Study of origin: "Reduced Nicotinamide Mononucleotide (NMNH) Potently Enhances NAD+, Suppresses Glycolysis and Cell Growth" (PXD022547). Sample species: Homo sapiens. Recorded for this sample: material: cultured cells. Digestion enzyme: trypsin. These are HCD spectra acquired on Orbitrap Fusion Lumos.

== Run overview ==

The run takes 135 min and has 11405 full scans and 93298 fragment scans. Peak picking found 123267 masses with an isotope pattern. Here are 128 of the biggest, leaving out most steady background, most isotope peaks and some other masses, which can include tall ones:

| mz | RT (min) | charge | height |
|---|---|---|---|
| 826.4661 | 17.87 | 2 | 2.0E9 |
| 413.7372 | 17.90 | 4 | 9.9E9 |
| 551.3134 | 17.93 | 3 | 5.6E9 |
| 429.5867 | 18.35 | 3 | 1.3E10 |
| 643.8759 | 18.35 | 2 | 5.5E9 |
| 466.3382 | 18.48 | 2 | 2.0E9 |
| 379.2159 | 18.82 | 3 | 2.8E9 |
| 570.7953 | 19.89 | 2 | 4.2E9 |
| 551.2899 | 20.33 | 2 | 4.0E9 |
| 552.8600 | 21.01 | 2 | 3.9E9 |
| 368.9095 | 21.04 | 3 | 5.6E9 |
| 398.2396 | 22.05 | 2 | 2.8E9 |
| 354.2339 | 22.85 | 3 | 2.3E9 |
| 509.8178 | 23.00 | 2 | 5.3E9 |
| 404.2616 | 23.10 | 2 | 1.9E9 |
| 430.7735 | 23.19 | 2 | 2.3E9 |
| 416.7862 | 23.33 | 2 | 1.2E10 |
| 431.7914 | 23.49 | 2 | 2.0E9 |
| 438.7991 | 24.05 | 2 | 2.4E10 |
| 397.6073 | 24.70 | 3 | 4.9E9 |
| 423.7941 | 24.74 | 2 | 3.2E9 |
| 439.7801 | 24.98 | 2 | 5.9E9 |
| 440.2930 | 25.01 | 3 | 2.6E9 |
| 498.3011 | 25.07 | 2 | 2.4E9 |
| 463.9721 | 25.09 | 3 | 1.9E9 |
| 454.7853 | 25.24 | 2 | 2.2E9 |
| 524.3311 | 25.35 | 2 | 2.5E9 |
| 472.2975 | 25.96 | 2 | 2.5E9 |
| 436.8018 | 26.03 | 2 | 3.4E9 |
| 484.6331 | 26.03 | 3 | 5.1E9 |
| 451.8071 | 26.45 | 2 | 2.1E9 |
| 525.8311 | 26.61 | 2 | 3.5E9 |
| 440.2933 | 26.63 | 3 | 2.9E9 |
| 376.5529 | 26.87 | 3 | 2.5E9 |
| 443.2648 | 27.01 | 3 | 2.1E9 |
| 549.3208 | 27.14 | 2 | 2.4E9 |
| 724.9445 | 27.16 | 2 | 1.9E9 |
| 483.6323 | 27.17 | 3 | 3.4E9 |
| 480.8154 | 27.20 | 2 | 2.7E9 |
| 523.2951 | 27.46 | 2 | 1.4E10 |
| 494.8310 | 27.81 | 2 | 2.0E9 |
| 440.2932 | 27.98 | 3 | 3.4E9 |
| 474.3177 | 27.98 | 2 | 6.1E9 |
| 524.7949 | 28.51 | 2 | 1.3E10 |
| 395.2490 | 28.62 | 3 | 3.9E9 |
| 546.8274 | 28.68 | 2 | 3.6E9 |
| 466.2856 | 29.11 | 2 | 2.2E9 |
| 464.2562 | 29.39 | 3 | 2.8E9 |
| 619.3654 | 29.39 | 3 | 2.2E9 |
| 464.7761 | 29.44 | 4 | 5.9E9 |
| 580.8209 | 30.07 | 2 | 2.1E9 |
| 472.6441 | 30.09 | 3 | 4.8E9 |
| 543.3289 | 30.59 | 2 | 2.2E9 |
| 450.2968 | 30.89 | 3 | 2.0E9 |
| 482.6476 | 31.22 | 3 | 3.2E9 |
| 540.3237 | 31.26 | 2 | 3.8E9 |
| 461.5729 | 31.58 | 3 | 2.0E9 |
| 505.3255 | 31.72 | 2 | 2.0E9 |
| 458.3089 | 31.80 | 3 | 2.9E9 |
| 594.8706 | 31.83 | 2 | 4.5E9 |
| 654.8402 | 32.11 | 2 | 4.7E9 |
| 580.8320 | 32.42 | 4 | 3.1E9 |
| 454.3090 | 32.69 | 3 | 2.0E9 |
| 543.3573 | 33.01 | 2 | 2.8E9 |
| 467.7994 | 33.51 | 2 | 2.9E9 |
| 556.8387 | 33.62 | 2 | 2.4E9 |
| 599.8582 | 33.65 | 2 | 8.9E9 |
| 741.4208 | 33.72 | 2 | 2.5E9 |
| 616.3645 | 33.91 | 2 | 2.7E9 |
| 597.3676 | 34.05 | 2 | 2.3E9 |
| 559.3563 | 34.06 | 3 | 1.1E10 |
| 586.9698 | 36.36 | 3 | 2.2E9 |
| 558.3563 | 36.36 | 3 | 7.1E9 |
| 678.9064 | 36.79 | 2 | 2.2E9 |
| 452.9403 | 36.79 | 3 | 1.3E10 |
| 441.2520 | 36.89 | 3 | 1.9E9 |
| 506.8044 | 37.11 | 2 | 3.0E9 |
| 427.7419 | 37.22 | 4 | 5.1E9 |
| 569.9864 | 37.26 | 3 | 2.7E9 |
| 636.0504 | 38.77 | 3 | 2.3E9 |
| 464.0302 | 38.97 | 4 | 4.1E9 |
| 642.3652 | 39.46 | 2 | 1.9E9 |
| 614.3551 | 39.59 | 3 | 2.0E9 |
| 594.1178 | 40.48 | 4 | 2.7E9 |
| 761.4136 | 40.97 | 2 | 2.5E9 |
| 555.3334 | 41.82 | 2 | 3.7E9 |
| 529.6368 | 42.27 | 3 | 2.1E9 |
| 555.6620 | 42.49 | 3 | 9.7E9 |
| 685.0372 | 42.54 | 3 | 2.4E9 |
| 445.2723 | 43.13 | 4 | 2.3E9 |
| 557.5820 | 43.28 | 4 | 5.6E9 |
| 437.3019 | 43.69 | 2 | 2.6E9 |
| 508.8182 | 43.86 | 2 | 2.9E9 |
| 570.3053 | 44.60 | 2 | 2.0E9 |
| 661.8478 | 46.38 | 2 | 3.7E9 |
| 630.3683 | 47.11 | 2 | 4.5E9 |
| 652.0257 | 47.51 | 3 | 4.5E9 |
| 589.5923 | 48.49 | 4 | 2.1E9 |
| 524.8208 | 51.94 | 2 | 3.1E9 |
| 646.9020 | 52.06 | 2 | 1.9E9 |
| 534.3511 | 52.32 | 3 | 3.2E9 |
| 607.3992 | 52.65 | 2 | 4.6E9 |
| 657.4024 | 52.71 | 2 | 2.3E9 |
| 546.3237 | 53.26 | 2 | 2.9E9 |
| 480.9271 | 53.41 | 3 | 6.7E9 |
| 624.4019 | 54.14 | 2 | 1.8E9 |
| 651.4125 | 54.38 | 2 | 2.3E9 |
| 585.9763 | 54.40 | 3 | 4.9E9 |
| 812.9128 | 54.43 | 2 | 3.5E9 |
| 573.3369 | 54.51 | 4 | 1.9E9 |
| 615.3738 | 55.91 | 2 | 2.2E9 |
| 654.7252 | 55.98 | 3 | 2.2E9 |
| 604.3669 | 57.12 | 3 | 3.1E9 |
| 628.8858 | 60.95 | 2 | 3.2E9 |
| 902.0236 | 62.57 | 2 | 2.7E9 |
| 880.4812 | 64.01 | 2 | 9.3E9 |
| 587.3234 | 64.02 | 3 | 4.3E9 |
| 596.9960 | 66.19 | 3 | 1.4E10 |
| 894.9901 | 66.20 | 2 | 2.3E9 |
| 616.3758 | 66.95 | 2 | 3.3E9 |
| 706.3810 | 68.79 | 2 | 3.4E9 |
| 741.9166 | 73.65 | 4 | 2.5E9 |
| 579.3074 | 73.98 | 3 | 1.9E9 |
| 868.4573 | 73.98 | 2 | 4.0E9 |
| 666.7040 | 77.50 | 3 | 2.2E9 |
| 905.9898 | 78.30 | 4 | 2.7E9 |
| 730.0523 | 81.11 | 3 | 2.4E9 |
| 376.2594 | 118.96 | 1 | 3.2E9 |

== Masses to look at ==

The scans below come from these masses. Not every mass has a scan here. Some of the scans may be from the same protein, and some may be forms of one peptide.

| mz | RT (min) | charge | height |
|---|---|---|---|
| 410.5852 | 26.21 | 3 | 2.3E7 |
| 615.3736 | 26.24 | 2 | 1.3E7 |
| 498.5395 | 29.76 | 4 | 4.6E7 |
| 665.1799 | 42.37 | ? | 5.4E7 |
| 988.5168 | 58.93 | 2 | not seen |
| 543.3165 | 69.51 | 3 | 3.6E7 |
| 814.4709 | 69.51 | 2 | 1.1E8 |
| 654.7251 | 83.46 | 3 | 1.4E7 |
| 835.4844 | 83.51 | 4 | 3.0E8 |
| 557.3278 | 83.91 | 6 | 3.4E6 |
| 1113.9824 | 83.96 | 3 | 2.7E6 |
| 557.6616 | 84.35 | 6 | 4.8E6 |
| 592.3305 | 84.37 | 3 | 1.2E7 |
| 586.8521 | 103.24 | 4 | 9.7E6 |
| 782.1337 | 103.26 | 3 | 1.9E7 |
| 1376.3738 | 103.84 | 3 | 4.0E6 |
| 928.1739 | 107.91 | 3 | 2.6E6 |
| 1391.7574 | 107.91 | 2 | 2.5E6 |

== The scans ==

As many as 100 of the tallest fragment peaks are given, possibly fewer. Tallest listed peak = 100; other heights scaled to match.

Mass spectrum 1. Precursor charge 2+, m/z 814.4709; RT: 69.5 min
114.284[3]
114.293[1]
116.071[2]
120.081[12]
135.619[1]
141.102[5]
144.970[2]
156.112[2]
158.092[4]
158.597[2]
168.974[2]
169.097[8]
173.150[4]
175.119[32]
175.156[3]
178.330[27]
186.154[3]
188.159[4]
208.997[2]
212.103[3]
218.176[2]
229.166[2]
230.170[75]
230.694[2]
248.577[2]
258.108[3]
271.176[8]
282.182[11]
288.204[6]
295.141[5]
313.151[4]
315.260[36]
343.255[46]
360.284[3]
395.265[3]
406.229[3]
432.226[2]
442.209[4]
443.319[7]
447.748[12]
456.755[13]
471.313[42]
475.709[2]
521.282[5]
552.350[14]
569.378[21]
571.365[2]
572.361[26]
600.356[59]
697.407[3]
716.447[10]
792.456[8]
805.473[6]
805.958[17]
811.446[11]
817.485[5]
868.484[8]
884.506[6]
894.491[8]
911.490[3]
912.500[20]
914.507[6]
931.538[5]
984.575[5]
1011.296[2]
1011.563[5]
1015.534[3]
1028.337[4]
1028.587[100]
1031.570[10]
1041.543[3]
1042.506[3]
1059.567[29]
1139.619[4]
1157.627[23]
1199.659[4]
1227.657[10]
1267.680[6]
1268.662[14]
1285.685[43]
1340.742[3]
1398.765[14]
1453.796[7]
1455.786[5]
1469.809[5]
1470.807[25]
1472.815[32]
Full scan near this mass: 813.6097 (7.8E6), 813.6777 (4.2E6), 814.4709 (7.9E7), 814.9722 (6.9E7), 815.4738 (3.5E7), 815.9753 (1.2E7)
Ions assigned: y_1+ +R (175.119) | y_2+ +L (288.204) | y_5+ +PAI (569.378) | y_6+ +F (716.447) | y_7+ +T (817.485) | y_8+ +N (931.538) | y_9+ +P (1028.587) | y_10+ +E (1157.627) | y_11+ +Q (1285.685) | b_1+ +(+229.16)-I (343.255) | b_2+ +Q (471.313) | b_3+ +E (600.356) | b_4+ +P (697.407) | b_5+ +N (811.446) | b_6+ +T (912.500) | b_7+ +F (1059.567) | b_9+ +PA (1227.657) | b_10+ +I (1340.742) | y_1-NH3+ (158.092) | y_2-NH3+ (271.176) | y_5-NH3+ (552.350) | y_8-NH3+ (914.507) | y_9-NH3+ (1011.563) | y_10-H2O+ (1139.619) | y_11-H2O+ (1267.680) | y_11-NH3+ (1268.662) | b_6-H2O+ (894.491) | a_1+ (315.260) | a_2+ (443.319) | a_3+ (572.361) | a_6+ (884.506) | a_7+ (1031.570) | a_9+ (1199.659) | p-H2O++ (805.473) | p-NH3++ (805.958) | internal-PA-CO (141.102) | internal-PA (169.097) | internal-PN (212.103) | internal-QE (258.108) | internal-PAI (282.182) | internal-PNT-H2O (295.141) | internal-PNT (313.151) | internal-PAIL (395.265) | Imm-F (120.081) | tag ion (230.170)
Suggested sequence: (+229.16)-IQEPNTFPAILR (99%)
From: N-acetylglucosamine-6-sulfatase (GNS, P15586)

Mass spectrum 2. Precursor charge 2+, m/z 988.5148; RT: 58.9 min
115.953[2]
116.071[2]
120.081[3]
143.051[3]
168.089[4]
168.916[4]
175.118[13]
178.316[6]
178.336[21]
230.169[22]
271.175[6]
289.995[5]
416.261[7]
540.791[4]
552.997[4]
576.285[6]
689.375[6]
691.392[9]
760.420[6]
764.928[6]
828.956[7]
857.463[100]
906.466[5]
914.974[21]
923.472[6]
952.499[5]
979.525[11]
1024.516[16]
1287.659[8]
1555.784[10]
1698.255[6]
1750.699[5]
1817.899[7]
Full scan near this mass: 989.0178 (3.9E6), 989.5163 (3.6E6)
Ions assigned: nothing assigned
Suggested sequence: unknown

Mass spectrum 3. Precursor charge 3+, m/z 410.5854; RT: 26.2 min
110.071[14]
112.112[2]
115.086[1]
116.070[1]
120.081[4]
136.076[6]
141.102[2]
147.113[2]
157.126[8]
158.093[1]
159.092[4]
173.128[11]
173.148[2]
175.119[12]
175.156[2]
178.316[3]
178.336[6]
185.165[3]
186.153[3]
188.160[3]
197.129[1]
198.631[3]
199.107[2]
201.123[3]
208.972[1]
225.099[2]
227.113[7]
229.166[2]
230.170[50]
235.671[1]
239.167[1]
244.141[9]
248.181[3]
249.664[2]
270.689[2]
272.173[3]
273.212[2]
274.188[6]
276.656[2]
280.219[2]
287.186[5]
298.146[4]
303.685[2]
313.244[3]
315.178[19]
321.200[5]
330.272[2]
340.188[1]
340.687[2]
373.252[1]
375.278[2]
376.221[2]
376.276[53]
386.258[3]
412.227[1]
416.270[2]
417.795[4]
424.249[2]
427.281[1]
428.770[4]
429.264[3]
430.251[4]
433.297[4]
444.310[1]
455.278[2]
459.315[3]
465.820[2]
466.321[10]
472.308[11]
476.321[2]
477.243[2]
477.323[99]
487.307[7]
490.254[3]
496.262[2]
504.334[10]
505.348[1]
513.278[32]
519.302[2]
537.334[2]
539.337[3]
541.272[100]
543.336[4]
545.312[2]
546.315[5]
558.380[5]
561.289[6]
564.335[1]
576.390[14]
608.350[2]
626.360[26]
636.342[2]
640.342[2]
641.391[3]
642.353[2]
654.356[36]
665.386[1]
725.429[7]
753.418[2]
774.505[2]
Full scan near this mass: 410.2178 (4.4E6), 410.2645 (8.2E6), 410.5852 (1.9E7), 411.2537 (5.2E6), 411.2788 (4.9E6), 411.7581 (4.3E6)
Ions assigned: y_1+ +K(+229.16) (376.276) | y_2+ +T (477.323) | y_2++ (239.167) | y_3+ +V (576.390) | b_2+ +SR (244.141) | b_3+ +A (315.178) | b_3++ (158.093) | b_4+ +P (412.227) | b_5+ +E (541.272) | b_6+ +L (654.356) | b_7+ +V (753.418) | y_2-H2O+ (459.315) | y_3-H2O+ (558.380) | b_2-NH3+ (227.113) | b_3-NH3+ (298.146) | b_6-H2O+ (636.342) | a_3+ (287.186) | a_5+ (513.278) | a_6+ (626.360) | a_7+ (725.429) | internal-VT-CO (173.128) | internal-VT (201.123) | internal-PEL (340.188) | tag ion (230.170)
Suggested sequence: SRAPELVTK(+229.16) (99%)
From: Unconventional myosin-XVIIIa (MYO18A, Q92614)

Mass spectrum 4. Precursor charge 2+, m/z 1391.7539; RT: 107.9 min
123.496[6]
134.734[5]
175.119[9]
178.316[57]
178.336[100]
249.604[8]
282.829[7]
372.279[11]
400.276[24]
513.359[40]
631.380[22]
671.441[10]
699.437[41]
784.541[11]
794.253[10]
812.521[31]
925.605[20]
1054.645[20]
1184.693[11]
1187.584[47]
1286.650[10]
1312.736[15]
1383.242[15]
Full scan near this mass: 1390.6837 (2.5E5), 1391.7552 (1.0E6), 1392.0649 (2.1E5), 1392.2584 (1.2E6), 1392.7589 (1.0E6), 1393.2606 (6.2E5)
Ions assigned: y_1+ +R (175.119) | y_5+ (631.380) | y_11+ (1187.584) | y_12+ +V (1286.650) | b_2+ +(+229.16)-GL (400.276) | b_3+ +L (513.359) | b_4+ +W (699.437) | b_5+ +L (812.521) | b_6+ +L (925.605) | b_7+ +E (1054.645) | b_9+ +EE (1312.736) | a_2+ (372.279) | a_4+ (671.441) | p-NH3++ (1383.242)
Suggested sequence: (+229.16)-GLLWLLEEEALVPGASEDTLLER (99%)
From: Unconventional myosin-XVIIIa (MYO18A, Q92614)

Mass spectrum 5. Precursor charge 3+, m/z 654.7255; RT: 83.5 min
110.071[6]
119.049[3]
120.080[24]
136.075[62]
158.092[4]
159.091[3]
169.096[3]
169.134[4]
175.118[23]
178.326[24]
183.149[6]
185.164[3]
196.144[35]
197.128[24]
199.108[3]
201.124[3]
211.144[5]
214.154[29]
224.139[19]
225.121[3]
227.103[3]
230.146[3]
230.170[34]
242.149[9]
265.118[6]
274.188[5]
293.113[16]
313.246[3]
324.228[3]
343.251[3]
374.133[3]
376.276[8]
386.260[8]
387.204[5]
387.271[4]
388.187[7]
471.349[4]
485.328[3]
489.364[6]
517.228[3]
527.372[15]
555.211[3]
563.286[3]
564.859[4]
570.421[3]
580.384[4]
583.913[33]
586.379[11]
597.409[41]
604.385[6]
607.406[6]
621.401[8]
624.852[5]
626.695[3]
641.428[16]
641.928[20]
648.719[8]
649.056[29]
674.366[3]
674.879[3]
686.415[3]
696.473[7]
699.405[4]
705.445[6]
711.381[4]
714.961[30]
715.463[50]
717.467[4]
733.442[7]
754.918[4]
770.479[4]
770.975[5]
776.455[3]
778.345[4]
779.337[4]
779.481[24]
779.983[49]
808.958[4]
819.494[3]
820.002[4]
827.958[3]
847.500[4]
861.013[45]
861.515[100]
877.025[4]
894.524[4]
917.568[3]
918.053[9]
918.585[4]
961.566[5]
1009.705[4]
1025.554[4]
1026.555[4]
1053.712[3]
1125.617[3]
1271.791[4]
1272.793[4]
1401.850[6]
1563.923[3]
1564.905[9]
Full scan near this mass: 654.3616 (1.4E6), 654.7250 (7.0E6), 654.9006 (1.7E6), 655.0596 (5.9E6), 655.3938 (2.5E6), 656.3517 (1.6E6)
Ions assigned: y_1+ +R (175.118) | y_2+ +V (274.188) | y_3+ +L (387.271) | y_5+ +PL (597.409) | y_6+ +V (696.473) | y_7++ +K(+229.16) (527.372) | y_8++ +I (583.913) | y_9++ +D (641.428) | y_10++ +F (714.961) | y_11++ +E (779.481) | y_12++ +Y (861.013) | y_13++ +L (917.568) | b_2+ +QL (242.149) | b_13++ (894.524) | y_1-NH3+ (158.092) | y_5-NH3+ (580.384) | y_11-H2O++ (770.479) | y_11-NH3++ (770.975) | b_2-H2O+ (224.139) | b_2-NH3+ (225.121) | b_3-H2O+ (387.204) | b_3-NH3+ (388.187) | b_4-NH3+ (517.228) | b_6-H2O+ (778.345) | b_8-H2O++ (624.852) | b_9-NH3++ (674.879) | a_2+ (214.154) | p-H2O+++ (648.719) | p-NH3+++ (649.056) | internal-VP-CO (169.134) | internal-PL-CO (183.149) | internal-VP (197.128) | internal-PL (211.144) | internal-YE-CO (265.118) | internal-YE (293.113) | internal-PLL (324.228) | internal-IK(+229.16) (471.349) | internal-YEFD (555.211) | internal-IK(+229.16)V (570.421) | internal-DIK(+229.16) (586.379) | internal-FDIK(+229.16) (733.442) | Imm-F (120.080) | Imm-Y (136.075) | tag ion (230.170) | y_9++ M+1 (641.928) | y_10++ M+1 (715.463)
Suggested sequence: QLYEFDIK(+229.16)VPLLVR (99%)
From: N-acetylglucosamine-6-sulfatase (GNS, P15586)

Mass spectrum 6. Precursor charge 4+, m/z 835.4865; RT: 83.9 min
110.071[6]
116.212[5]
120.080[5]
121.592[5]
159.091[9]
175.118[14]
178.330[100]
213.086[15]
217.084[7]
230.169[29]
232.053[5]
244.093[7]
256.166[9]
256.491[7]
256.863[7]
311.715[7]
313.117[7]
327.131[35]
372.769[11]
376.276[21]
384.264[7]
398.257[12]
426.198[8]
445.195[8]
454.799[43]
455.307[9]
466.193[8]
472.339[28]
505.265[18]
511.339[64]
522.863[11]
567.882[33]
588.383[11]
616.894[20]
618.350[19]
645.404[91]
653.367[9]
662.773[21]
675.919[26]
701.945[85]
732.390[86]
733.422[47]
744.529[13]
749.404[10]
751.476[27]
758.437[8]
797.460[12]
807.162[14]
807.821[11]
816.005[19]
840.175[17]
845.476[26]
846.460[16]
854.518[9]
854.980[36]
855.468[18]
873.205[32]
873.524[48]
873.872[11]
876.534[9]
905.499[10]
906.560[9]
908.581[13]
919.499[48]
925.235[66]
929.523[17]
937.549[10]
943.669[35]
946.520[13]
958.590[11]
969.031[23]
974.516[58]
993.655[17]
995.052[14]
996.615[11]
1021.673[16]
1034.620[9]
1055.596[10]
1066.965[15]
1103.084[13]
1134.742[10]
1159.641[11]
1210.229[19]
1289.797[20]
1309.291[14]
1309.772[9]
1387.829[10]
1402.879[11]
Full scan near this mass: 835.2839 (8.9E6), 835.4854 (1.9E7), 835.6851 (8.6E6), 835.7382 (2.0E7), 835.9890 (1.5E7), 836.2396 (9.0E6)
Ions assigned: y_1+ +K(+229.16) (376.276) | y_4+ +PLK(+229.16) (943.669) | y_4++ (472.339) | y_5++ +T (522.863) | y_6++ +M (588.383) | y_7++ +G (616.894) | y_8+ +G (1289.797) | y_8++ (645.404) | y_9+ +L (1402.879) | y_9++ (701.945) | y_10++ +V (751.476) | y_11++ +E (816.005) | y_12++ +D (873.524) | y_13++ +Q (937.549) | y_14++ +D (995.052) | y_16++ +TD (1103.084) | y_17++ +L (1159.641) | b_5++ (398.257) | b_6+ +L (908.581) | b_6++ (454.799) | b_7+ +L (1021.673) | b_7++ (511.339) | b_8+ +L (1134.742) | b_8++ (567.882) | b_10++ +TD (675.919) | b_11++ +D (733.422) | b_12++ +Q (797.460) | b_13++ +D (854.980) | b_14++ +E (919.499) | b_15++ +V (969.031) | b_13-NH3++ (846.460) | internal-TD (217.084) | internal-DQ (244.093) | internal-LTDD (445.195) | tag ion (230.169)
Suggested sequence: (+229.16)-RPNVVLLLTDDQDEVLGGMTPLK(+229.16)K(+229.16) (98%)
From: N-acetylglucosamine-6-sulfatase (GNS, P15586)

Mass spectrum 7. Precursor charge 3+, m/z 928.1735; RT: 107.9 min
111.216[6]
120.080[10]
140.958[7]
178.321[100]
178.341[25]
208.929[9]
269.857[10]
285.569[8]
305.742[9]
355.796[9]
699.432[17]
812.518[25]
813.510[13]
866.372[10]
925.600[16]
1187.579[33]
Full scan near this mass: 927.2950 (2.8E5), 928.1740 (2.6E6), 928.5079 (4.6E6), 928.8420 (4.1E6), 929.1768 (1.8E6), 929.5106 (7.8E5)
The same neutral mass as scan 4, in a different charge state and at about the same time. The peaks in common include scan 4's b_4+, b_5+, b_6+ and y_11+.
Ions assigned: y_11+ (1187.579) | b_4+ (699.432) | b_5+ +L (812.518) | b_6+ +L (925.600)
Suggested sequence: (+229.16)-GLLWLLEEEALVPGASEDTLLER (60%); or anything else (40%)
From: Unconventional myosin-XVIIIa (MYO18A, Q92614), if the peptide is right

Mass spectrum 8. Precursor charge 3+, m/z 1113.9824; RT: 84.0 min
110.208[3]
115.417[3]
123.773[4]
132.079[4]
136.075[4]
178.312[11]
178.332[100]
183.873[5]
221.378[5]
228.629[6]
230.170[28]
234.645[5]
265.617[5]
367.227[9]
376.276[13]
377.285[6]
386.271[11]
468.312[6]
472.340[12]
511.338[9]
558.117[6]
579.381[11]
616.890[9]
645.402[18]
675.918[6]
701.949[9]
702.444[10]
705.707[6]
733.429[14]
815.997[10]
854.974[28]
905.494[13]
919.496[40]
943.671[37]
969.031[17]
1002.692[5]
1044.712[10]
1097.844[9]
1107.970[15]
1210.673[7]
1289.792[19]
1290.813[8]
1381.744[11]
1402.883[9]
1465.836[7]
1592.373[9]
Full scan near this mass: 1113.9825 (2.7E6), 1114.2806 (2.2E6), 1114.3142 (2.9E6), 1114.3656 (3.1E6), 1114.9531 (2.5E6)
Ions assigned: y_1+ +K(+229.16) (376.276) | y_4+ +PLK(+229.16) (943.671) | y_4++ (472.340) | y_5+ +T (1044.712) | y_7++ +GM (616.890) | y_8+ +G (1289.792) | y_8++ (645.402) | y_9+ +L (1402.883) | y_9++ (701.949) | y_11++ +EV (815.997) | b_1+ +(+229.16)-R (386.271) | b_7++ (511.338) | b_10++ +LTD (675.918) | b_11+ +D (1465.836) | b_11++ (733.429) | b_13++ +QD (854.974) | b_14++ +E (919.496) | b_15++ +V (969.031) | y_6-H2O++ (579.381) | p-NH3+++ (1107.970) | tag ion (230.170)
Suggested sequence: (+229.16)-RPNVVLLLTDDQDEVLGGMTPLK(+229.16)K(+229.16) selected as M+1 (99%)
From: N-acetylglucosamine-6-sulfatase (GNS, P15586)

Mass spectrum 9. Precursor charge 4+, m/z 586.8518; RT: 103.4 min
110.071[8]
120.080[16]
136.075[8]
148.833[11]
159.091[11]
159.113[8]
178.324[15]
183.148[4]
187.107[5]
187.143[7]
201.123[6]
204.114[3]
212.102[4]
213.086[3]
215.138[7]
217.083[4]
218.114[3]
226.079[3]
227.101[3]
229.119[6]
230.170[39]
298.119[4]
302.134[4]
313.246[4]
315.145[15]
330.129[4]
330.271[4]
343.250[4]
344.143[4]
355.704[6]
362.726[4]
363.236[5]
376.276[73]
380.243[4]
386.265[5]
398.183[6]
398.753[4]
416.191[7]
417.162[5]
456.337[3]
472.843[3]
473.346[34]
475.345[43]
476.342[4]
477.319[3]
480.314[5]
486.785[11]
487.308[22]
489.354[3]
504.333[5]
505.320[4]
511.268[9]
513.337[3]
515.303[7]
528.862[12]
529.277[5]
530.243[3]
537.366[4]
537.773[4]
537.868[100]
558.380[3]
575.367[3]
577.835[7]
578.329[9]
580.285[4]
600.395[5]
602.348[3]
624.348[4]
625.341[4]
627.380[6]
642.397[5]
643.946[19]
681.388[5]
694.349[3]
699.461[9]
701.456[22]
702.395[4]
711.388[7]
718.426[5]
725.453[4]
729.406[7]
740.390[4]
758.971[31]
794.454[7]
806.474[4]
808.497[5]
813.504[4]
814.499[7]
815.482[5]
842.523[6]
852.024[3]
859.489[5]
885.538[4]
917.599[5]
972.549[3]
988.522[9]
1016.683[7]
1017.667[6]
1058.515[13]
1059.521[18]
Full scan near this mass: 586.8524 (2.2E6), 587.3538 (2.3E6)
Ions assigned: y_1+ +K(+229.16) (376.276) | y_2+ +V (475.345) | y_4++ +K(+229.16)L (473.346) | y_5++ +E (537.868) | y_7++ +LV (643.946) | y_8++ +D (701.456) | y_9++ +D (758.971) | y_10++ +V (808.497) | y_11++ +S (852.024) | b_2+ +WQ (315.145) | b_3+ +T (416.191) | b_4+ +L (529.277) | b_9+ (1058.515) | y_5-H2O++ (528.862) | b_2-NH3+ (298.119) | b_3-H2O+ (398.183) | b_4-H2O+ (511.268) | b_5-H2O+ (624.348) | b_6-H2O+ (711.388) | internal-SV-CO (159.113) | internal-SV (187.107) | internal-TL-CO (187.143) | internal-LS (201.123) | internal-TL (215.138) | internal-DL (229.119) | internal-SVD (302.134) | internal-VDD (330.129) | internal-DDL (344.143) | internal-SVDD (417.162) | internal-EK(+229.16) (487.308) | internal-EK(+229.16)L (600.395) | internal-LVEK(+229.16) (699.461) | Imm-W (159.091) | tag ion (230.170)
Suggested sequence: WQTLLSVDDLVEK(+229.16)LVK(+229.16) (99%)
From: N-acetylglucosamine-6-sulfatase (GNS, P15586)

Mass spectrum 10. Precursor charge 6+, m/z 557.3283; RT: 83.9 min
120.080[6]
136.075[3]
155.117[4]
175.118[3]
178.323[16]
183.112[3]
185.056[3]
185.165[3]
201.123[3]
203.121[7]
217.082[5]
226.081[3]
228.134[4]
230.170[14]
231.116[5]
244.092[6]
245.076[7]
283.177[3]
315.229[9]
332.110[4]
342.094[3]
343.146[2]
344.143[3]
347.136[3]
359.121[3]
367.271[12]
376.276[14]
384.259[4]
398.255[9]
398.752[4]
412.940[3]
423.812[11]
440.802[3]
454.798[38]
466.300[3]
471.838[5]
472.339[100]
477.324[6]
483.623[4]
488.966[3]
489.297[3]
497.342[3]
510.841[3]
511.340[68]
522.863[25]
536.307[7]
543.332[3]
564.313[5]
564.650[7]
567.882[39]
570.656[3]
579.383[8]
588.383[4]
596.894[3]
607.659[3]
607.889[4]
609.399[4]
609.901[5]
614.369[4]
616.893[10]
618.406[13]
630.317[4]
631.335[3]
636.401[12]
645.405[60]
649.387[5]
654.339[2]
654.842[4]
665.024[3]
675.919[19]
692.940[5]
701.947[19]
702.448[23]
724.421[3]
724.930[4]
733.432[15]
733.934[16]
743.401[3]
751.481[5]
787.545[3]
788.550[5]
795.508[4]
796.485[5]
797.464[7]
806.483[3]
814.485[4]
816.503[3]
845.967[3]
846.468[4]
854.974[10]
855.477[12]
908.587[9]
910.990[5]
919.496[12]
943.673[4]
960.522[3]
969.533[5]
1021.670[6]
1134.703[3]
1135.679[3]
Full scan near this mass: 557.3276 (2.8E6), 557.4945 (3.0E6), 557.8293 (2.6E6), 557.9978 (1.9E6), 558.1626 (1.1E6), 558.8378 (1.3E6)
Same neutral mass as scan 6, at another charge and at about the same time. The peaks in common include that scan's y_4+, y_4++, y_5++, y_6++, y_7++, y_8++, y_9++ and y_10++.
Ions assigned: y_1+ +K(+229.16) (376.276) | y_2++ +K(+229.16) (367.271) | y_3++ +L (423.812) | y_4+ +P (943.673) | y_4++ (472.339) | y_4+++ (315.229) | y_5++ +T (522.863) | y_6++ +M (588.383) | y_7++ +G (616.893) | y_8++ +G (645.405) | y_9++ +L (701.947) | y_10++ +V (751.481) | b_5+ (795.508) | b_5++ (398.255) | b_6+ +L (908.587) | b_6++ (454.798) | b_7+ +L (1021.670) | b_7++ (511.340) | b_8++ +L (567.882) | b_9++ +T (618.406) | b_10++ +D (675.919) | b_11++ +D (733.432) | b_12++ +Q (797.464) | b_13++ +D (854.974) | b_14++ +E (919.496) | y_6-H2O++ (579.383) | y_7-H2O++ (607.889) | y_8-H2O++ (636.401) | y_9-H2O++ (692.940) | b_2-NH3+ (466.300) | b_9-H2O++ (609.399) | b_11-H2O++ (724.421) | b_13-H2O++ (845.967) | b_13-NH3++ (846.468) | b_14-NH3++ (910.990) | b_15-NH3++ (960.522) | internal-TD (217.082) | internal-LGG (228.134) | internal-DQ (244.092) | internal-DE (245.076) | internal-TDD (332.110) | internal-DEV (344.143) | internal-GGMT (347.136) | internal-DDQ (359.121) | tag ion (230.170) | b_9-H2O++ M+1 (609.901) | y_9++ M+1 (702.448) | b_11++ M+1 (733.934) | b_13++ M+1 (855.477)
Suggested sequence: (+229.16)-RPNVVLLLTDDQDEVLGGMTPLK(+229.16)K(+229.16) (99%)
From: N-acetylglucosamine-6-sulfatase (GNS, P15586)
Likely interfering peptide: (+229.16)-AELALSLLQETPR, 3+, precursor 557.33. Ions: y_1+ (175.118) | b_3+ (543.332) | b_4+ (614.369) | y_5+ (630.317) | y_6+ (743.401) | b_6+ (814.485)

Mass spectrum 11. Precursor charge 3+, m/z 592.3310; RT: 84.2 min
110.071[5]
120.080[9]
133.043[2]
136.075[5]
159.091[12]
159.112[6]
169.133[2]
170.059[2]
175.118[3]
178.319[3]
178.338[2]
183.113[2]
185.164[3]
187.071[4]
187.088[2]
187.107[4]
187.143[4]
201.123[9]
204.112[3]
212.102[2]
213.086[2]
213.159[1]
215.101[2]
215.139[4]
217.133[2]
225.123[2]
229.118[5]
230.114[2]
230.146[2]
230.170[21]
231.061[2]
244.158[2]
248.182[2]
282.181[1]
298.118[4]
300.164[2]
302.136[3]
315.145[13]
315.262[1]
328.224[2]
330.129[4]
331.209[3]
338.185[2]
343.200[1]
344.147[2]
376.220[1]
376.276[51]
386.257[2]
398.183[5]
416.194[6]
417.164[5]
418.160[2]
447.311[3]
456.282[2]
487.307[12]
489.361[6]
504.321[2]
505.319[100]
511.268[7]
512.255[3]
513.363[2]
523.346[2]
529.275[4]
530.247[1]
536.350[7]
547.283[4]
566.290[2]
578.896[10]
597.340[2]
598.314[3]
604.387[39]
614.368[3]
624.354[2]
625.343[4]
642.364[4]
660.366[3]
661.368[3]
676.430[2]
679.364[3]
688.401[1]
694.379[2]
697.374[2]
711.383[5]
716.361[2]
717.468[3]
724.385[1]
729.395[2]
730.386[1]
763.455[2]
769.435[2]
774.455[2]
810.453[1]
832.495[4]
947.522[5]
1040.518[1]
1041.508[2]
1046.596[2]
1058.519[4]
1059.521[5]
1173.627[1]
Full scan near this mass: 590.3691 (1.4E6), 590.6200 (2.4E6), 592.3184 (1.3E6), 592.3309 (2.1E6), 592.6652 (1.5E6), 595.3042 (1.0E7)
Relative to scan 9, this peptide measures about 569.41 Da lighter. Recurring here: that scan's b_2+, b_3+, b_4+, b_9+ and y_1+.
Ions assigned: y_1+ +K(+229.16) (376.276) | y_2+ +E (505.319) | y_3+ +V (604.387) | y_4+ +L (717.468) | y_5+ +D (832.495) | y_6+ +D (947.522) | y_7+ +V (1046.596) | b_2+ +WQ (315.145) | b_3+ +T (416.194) | b_4+ +L (529.275) | b_5+ +L (642.364) | b_6+ +S (729.395) | b_9+ +VDD (1058.519) | y_2-H2O+ (487.307) | y_2-H2O++ (244.158) | b_2-NH3+ (298.118) | b_3-H2O+ (398.183) | b_4-H2O+ (511.268) | b_4-NH3+ (512.255) | b_5-H2O+ (624.354) | b_5-NH3+ (625.343) | b_6-H2O+ (711.383) | b_7-H2O+ (810.453) | b_9-H2O+ (1040.518) | a_5+ (614.368) | internal-SV-CO (159.112) | internal-LS-H2O (183.113) | internal-LV-CO (185.164) | internal-SV (187.107) | internal-TL-CO (187.143) | internal-LS (201.123) | internal-QT-H2O (212.102) | internal-LV (213.159) | internal-VD (215.101) | internal-TL (215.139) | internal-DL (229.118) | internal-QT (230.114) | internal-DD (231.061) | internal-SVD (302.136) | internal-TLL (328.224) | internal-VDD (330.129) | internal-QTL (343.200) | internal-DDL (344.147) | internal-SVDD (417.164) | internal-QTLL (456.282) | Imm-W (159.091) | tag ion (230.170)
Suggested sequence: WQTLLSVDDLVEK(+229.16) (99%)
From: N-acetylglucosamine-6-sulfatase (GNS, P15586)

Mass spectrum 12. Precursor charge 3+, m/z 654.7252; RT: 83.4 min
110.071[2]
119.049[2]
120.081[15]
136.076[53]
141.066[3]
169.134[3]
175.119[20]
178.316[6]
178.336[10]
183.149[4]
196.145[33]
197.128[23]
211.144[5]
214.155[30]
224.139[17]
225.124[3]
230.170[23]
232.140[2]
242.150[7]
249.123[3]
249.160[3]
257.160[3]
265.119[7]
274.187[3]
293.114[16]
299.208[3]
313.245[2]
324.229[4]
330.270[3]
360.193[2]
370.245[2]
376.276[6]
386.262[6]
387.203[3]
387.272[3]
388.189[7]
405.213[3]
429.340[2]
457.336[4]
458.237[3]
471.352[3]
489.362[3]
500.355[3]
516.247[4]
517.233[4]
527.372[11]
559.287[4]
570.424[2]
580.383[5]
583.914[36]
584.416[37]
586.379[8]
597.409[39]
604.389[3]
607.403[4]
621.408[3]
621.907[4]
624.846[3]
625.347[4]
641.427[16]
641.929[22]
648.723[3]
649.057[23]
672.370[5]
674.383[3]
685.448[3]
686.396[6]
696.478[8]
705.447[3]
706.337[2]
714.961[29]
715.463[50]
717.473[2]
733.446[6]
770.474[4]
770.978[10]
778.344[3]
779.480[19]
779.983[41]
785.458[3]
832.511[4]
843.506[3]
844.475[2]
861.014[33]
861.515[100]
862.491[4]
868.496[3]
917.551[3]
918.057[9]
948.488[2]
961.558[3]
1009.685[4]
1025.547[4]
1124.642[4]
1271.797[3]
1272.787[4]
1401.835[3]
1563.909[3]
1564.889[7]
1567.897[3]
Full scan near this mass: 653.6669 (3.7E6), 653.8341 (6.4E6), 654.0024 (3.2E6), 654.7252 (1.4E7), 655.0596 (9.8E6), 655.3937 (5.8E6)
Same precursor as scan 5 and at about the same time. Shared peaks include scan 5's y_6+, y_7++, y_8++, y_9++, y_10++, y_11++, y_12++ and y_13++.
Ions assigned: y_1+ +R (175.119) | y_2+ +V (274.187) | y_3+ +L (387.272) | y_4+ +L (500.355) | y_5+ +P (597.409) | y_5++ (299.208) | y_6+ +V (696.478) | y_7++ +K(+229.16) (527.372) | y_8++ +I (583.914) | y_9++ +D (641.427) | y_10++ +F (714.961) | y_11++ +E (779.480) | y_12++ +Y (861.014) | y_13++ +L (917.551) | b_2+ +QL (242.150) | b_3+ +Y (405.213) | y_2-NH3+ (257.160) | y_3-NH3+ (370.245) | y_5-NH3+ (580.383) | y_11-H2O++ (770.474) | b_2-H2O+ (224.139) | b_2-NH3+ (225.124) | b_3-H2O+ (387.203) | b_3-NH3+ (388.189) | b_4-H2O+ (516.247) | b_4-NH3+ (517.233) | b_6-H2O+ (778.344) | b_8-H2O++ (624.846) | b_9-H2O++ (674.383) | a_2+ (214.155) | p-H2O+++ (648.723) | internal-VP-CO (169.134) | internal-PL-CO (183.149) | internal-VP (197.128) | internal-PL (211.144) | internal-YE-CO (265.119) | internal-YE (293.114) | internal-PLL (324.229) | internal-K(+229.16)V-CO (429.340) | internal-K(+229.16)V (457.336) | internal-IK(+229.16) (471.352) | internal-DIK(+229.16) (586.379) | internal-DIK(+229.16)V (685.448) | internal-FDIK(+229.16) (733.446) | Imm-F (120.081) | Imm-Y (136.076) | tag ion (230.170) | y_8++ M+1 (584.416) | y_9++ M+1 (641.929)
Suggested sequence: QLYEFDIK(+229.16)VPLLVR (99%)
From: N-acetylglucosamine-6-sulfatase (GNS, P15586)

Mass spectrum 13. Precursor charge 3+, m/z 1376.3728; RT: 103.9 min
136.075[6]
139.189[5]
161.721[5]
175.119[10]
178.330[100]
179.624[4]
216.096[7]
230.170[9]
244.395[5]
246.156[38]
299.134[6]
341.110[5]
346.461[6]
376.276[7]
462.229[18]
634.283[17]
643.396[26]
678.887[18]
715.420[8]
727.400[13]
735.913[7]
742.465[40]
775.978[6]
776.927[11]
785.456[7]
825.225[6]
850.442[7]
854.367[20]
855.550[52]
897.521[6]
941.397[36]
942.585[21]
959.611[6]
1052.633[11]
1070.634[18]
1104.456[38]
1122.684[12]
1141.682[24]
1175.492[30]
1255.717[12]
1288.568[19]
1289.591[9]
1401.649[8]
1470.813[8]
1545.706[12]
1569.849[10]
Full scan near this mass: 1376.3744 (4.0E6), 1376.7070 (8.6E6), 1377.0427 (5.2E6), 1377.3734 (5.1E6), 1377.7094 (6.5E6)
Ions assigned: y_1+ +R (175.119) | y_2+ +A (246.156) | y_4+ +TD (462.229) | y_6+ +GD (634.283) | y_8+ +GY (854.367) | y_9+ +S (941.397) | y_10+ +Y (1104.456) | y_11+ +A (1175.492) | y_12+ +L (1288.568) | y_13+ +L (1401.649) | y_15+ +GS (1545.706) | b_4+ (643.396) | b_5+ +V (742.465) | b_6+ +L (855.550) | b_7+ +S (942.585) | b_8+ +Q (1070.634) | b_9+ +A (1141.682) | b_10+ +N (1255.717) | b_13+ +TGG (1470.813) | b_14+ +V (1569.849) | b_8-H2O+ (1052.633) | internal-SQ (216.096) | Imm-Y (136.075) | tag ion (230.170)
Suggested sequence: (+229.16)-ALTQVLSQANTGGVQSTLLLNNEGSLLAYSGYGDTDAR (99%)
From: Ragulator complex protein LAMTOR2 (LAMTOR2, Q9Y2Q5)

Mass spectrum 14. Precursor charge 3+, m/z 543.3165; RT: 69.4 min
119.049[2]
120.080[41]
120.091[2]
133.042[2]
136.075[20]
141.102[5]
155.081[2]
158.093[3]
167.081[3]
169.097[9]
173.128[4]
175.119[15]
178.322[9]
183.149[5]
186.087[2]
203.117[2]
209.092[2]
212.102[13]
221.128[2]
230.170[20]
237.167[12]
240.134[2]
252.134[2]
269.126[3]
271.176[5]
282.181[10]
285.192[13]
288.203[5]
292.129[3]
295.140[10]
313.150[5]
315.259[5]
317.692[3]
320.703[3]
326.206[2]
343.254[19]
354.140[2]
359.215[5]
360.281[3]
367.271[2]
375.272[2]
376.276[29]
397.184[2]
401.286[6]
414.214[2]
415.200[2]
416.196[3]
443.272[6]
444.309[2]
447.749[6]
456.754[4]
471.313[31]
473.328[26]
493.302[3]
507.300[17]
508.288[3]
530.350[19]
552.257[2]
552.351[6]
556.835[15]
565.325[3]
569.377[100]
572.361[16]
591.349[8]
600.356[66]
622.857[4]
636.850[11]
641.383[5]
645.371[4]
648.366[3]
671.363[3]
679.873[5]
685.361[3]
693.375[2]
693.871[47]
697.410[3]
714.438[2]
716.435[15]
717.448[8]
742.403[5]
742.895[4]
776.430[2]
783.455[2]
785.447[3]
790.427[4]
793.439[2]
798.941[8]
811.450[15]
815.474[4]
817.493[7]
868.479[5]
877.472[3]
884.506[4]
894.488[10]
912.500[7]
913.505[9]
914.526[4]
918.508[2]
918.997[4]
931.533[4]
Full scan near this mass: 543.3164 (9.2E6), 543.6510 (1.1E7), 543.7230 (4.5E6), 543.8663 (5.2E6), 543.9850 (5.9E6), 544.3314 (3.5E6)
The same neutral mass as scan 1, in a different charge state and at about the same time. Shared peaks include that scan's b_4+, b_5+, b_6+, y_1+, y_2+, y_5+, y_7+ and y_8+.
Ions assigned: y_1+ +R (175.119) | y_2+ +L (288.203) | y_3+ +I (401.286) | y_5+ +PA (569.377) | y_5++ (285.192) | y_7+ +TF (817.493) | y_8+ +N (931.533) | b_1+ +(+229.16)-I (343.254) | b_2+ +Q (471.313) | b_3+ +E (600.356) | b_4+ +P (697.410) | b_5+ +N (811.450) | b_6+ +T (912.500) | y_1-NH3+ (158.093) | y_2-NH3+ (271.176) | y_5-NH3+ (552.351) | b_5-H2O+ (793.439) | b_6-H2O+ (894.488) | a_1+ (315.259) | a_3+ (572.361) | a_5+ (783.455) | a_6+ (884.506) | internal-PA-CO (141.102) | internal-PA (169.097) | internal-PN (212.102) | internal-PAI (282.181) | internal-PNT-H2O (295.140) | internal-PNT (313.150) | Imm-F (120.080) | tag ion (230.170) | b_6+ M+1 (913.505)
Suggested sequence: (+229.16)-IQEPNTFPAILR (99%)
From: N-acetylglucosamine-6-sulfatase (GNS, P15586)

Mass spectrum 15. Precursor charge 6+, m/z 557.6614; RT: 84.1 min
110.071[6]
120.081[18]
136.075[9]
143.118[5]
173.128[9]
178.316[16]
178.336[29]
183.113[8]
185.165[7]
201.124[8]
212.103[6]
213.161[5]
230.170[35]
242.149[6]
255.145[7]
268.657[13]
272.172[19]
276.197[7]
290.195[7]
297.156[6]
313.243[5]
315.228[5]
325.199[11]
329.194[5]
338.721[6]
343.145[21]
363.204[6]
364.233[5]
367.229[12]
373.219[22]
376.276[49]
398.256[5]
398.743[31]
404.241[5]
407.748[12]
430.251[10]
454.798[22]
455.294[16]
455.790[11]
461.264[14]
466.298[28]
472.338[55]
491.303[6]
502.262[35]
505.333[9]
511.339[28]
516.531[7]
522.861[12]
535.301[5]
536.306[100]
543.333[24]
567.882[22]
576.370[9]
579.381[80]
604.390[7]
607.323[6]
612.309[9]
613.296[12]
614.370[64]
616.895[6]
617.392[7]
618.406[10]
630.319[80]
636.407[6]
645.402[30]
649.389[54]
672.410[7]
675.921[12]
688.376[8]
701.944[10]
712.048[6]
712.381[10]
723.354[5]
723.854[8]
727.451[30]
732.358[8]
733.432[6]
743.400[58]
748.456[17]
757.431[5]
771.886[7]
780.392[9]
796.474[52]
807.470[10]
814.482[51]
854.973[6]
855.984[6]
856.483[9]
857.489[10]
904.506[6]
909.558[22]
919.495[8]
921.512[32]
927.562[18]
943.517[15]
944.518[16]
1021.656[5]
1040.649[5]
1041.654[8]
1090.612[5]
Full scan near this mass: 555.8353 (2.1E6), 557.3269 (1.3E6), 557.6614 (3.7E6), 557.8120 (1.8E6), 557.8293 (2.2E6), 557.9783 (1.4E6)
Ions assigned: y_1+ +K(+229.16) (376.276) | y_4++ +PLK(+229.16) (472.338) | y_4+++ (315.228) | y_5++ +T (522.861) | y_7++ +GM (616.895) | y_8++ +G (645.402) | y_9++ +L (701.944) | b_5++ (398.256) | b_6++ +L (454.798) | b_7++ +L (511.339) | b_8++ +L (567.882) | b_9++ +T (618.406) | b_10++ +D (675.921) | b_11++ +D (733.432) | b_13++ +QD (854.973) | b_14++ +E (919.495) | y_6-H2O++ (579.381) | b_2-NH3+ (466.298) | internal-PNVVLL (636.407) | tag ion (230.170) | y_7++ M+1 (617.392)
Suggested sequence: (+229.16)-RPNVVLLLTDDQDEVLGGMTPLK(+229.16)K(+229.16) selected as M+2 (98%)
From: N-acetylglucosamine-6-sulfatase (GNS, P15586)

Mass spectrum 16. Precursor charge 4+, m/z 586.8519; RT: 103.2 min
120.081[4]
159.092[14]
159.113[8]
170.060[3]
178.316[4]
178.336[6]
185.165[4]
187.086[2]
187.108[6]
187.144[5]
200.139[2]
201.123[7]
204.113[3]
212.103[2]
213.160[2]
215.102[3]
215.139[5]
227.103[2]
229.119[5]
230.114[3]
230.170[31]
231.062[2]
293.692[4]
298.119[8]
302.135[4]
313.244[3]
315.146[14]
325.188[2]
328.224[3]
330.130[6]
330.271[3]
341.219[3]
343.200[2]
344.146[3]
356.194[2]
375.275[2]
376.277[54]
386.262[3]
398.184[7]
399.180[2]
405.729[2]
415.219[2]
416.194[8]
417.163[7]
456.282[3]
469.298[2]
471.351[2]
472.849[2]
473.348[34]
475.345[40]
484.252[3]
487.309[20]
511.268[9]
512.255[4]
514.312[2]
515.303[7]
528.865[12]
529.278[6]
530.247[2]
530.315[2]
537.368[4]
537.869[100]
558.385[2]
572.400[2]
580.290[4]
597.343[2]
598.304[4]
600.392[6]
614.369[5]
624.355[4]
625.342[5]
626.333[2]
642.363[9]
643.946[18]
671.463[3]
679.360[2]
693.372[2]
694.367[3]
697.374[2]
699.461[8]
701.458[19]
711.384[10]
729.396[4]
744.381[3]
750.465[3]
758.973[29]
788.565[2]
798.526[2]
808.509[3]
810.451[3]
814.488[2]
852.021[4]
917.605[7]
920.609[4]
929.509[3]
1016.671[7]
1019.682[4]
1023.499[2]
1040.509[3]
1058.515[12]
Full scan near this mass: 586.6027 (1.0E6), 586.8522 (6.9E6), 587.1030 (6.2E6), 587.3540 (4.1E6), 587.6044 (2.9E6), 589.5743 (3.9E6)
Same precursor as scan 9 and at about the same time. Recurring here: that scan's y_2+, y_4++, y_5++, y_7++, y_8++, y_9++, y_10++ and y_11++.
Ions assigned: y_1+ +K(+229.16) (376.277) | y_2+ +V (475.345) | y_4++ +K(+229.16)L (473.348) | y_5++ +E (537.869) | y_7++ +LV (643.946) | y_8++ +D (701.458) | y_9++ +D (758.973) | y_10++ +V (808.509) | y_11++ +S (852.021) | b_2+ +WQ (315.146) | b_3+ +T (416.194) | b_4+ +L (529.278) | b_5+ +L (642.363) | b_6+ +S (729.396) | b_9+ +VDD (1058.515) | y_5-H2O++ (528.865) | y_9-NH3++ (750.465) | b_2-NH3+ (298.119) | b_3-H2O+ (398.184) | b_4-H2O+ (511.268) | b_4-NH3+ (512.255) | b_5-H2O+ (624.355) | b_5-NH3+ (625.342) | b_6-H2O+ (711.384) | b_7-H2O+ (810.451) | b_9-H2O+ (1040.509) | a_5+ (614.369) | internal-SV-CO (159.113) | internal-LV-CO (185.165) | internal-SV (187.108) | internal-TL-CO (187.144) | internal-LS (201.123) | internal-QT-H2O (212.103) | internal-LV (213.160) | internal-VD (215.102) | internal-TL (215.139) | internal-DL (229.119) | internal-QT (230.114) | internal-DD (231.062) | internal-SVD (302.135) | internal-QTL-H2O (325.188) | internal-TLL (328.224) | internal-VDD (330.130) | internal-QTL (343.200) | internal-DDL (344.146) | internal-LSVD (415.219) | internal-SVDD (417.163) | internal-QTLL (456.282) | internal-EK(+229.16)-H2O (469.298) | internal-K(+229.16)L (471.351) | internal-EK(+229.16) (487.309) | internal-EK(+229.16)L (600.392) | internal-LVEK(+229.16) (699.461) | Imm-W (159.092) | tag ion (230.170)
Suggested sequence: WQTLLSVDDLVEK(+229.16)LVK(+229.16) (99%)
From: N-acetylglucosamine-6-sulfatase (GNS, P15586)

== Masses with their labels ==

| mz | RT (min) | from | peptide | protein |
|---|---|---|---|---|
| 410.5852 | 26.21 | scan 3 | SRAPELVTK(+229.16) | MYO18A |
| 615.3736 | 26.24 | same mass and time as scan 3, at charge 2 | SRAPELVTK(+229.16) | MYO18A |
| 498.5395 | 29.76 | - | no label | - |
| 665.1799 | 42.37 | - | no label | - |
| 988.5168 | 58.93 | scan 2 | no label | - |
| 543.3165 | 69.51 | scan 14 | (+229.16)-IQEPNTFPAILR | GNS |
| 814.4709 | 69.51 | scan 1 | (+229.16)-IQEPNTFPAILR | GNS |
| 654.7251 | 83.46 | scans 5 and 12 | QLYEFDIK(+229.16)VPLLVR | GNS |
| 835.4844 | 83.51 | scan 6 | (+229.16)-RPNVVLLLTDDQDEVLGGMTPLK(+229.16)K(+229.16) | GNS |
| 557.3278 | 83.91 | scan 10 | (+229.16)-RPNVVLLLTDDQDEVLGGMTPLK(+229.16)K(+229.16) | GNS |
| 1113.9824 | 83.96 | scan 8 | (+229.16)-RPNVVLLLTDDQDEVLGGMTPLK(+229.16)K(+229.16) selected as M+1 | GNS |
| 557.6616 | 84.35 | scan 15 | (+229.16)-RPNVVLLLTDDQDEVLGGMTPLK(+229.16)K(+229.16) selected as M+2 | GNS |
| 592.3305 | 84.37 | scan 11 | WQTLLSVDDLVEK(+229.16) | GNS |
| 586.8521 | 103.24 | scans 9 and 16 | WQTLLSVDDLVEK(+229.16)LVK(+229.16) | GNS |
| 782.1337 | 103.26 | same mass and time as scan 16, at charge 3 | WQTLLSVDDLVEK(+229.16)LVK(+229.16) | GNS |
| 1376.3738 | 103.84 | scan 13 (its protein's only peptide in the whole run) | (+229.16)-ALTQVLSQANTGGVQSTLLLNNEGSLLAYSGYGDTDAR | LAMTOR2 (rests on one peptide) |
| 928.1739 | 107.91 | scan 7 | (+229.16)-GLLWLLEEEALVPGASEDTLLER (uncertain) | MYO18A, if the peptide is right |
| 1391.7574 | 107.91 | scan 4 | (+229.16)-GLLWLLEEEALVPGASEDTLLER | MYO18A |

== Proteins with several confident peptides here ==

- Scans 1, 5, 6, 8, 9, 10, 11, 12, 14, 15 and 16: 5 peptides of N-acetylglucosamine-6-sulfatase (GNS, P15586). These scans cover residues 46-69, 126-137, 293-308 and 342-355 of its 552 residues.
- Scans 3 and 4: 2 peptides of Unconventional myosin-XVIIIa (MYO18A, Q92614). These scans cover residues 191-199 and 878-900 of its 2054 residues. Scan 7 may belong here too.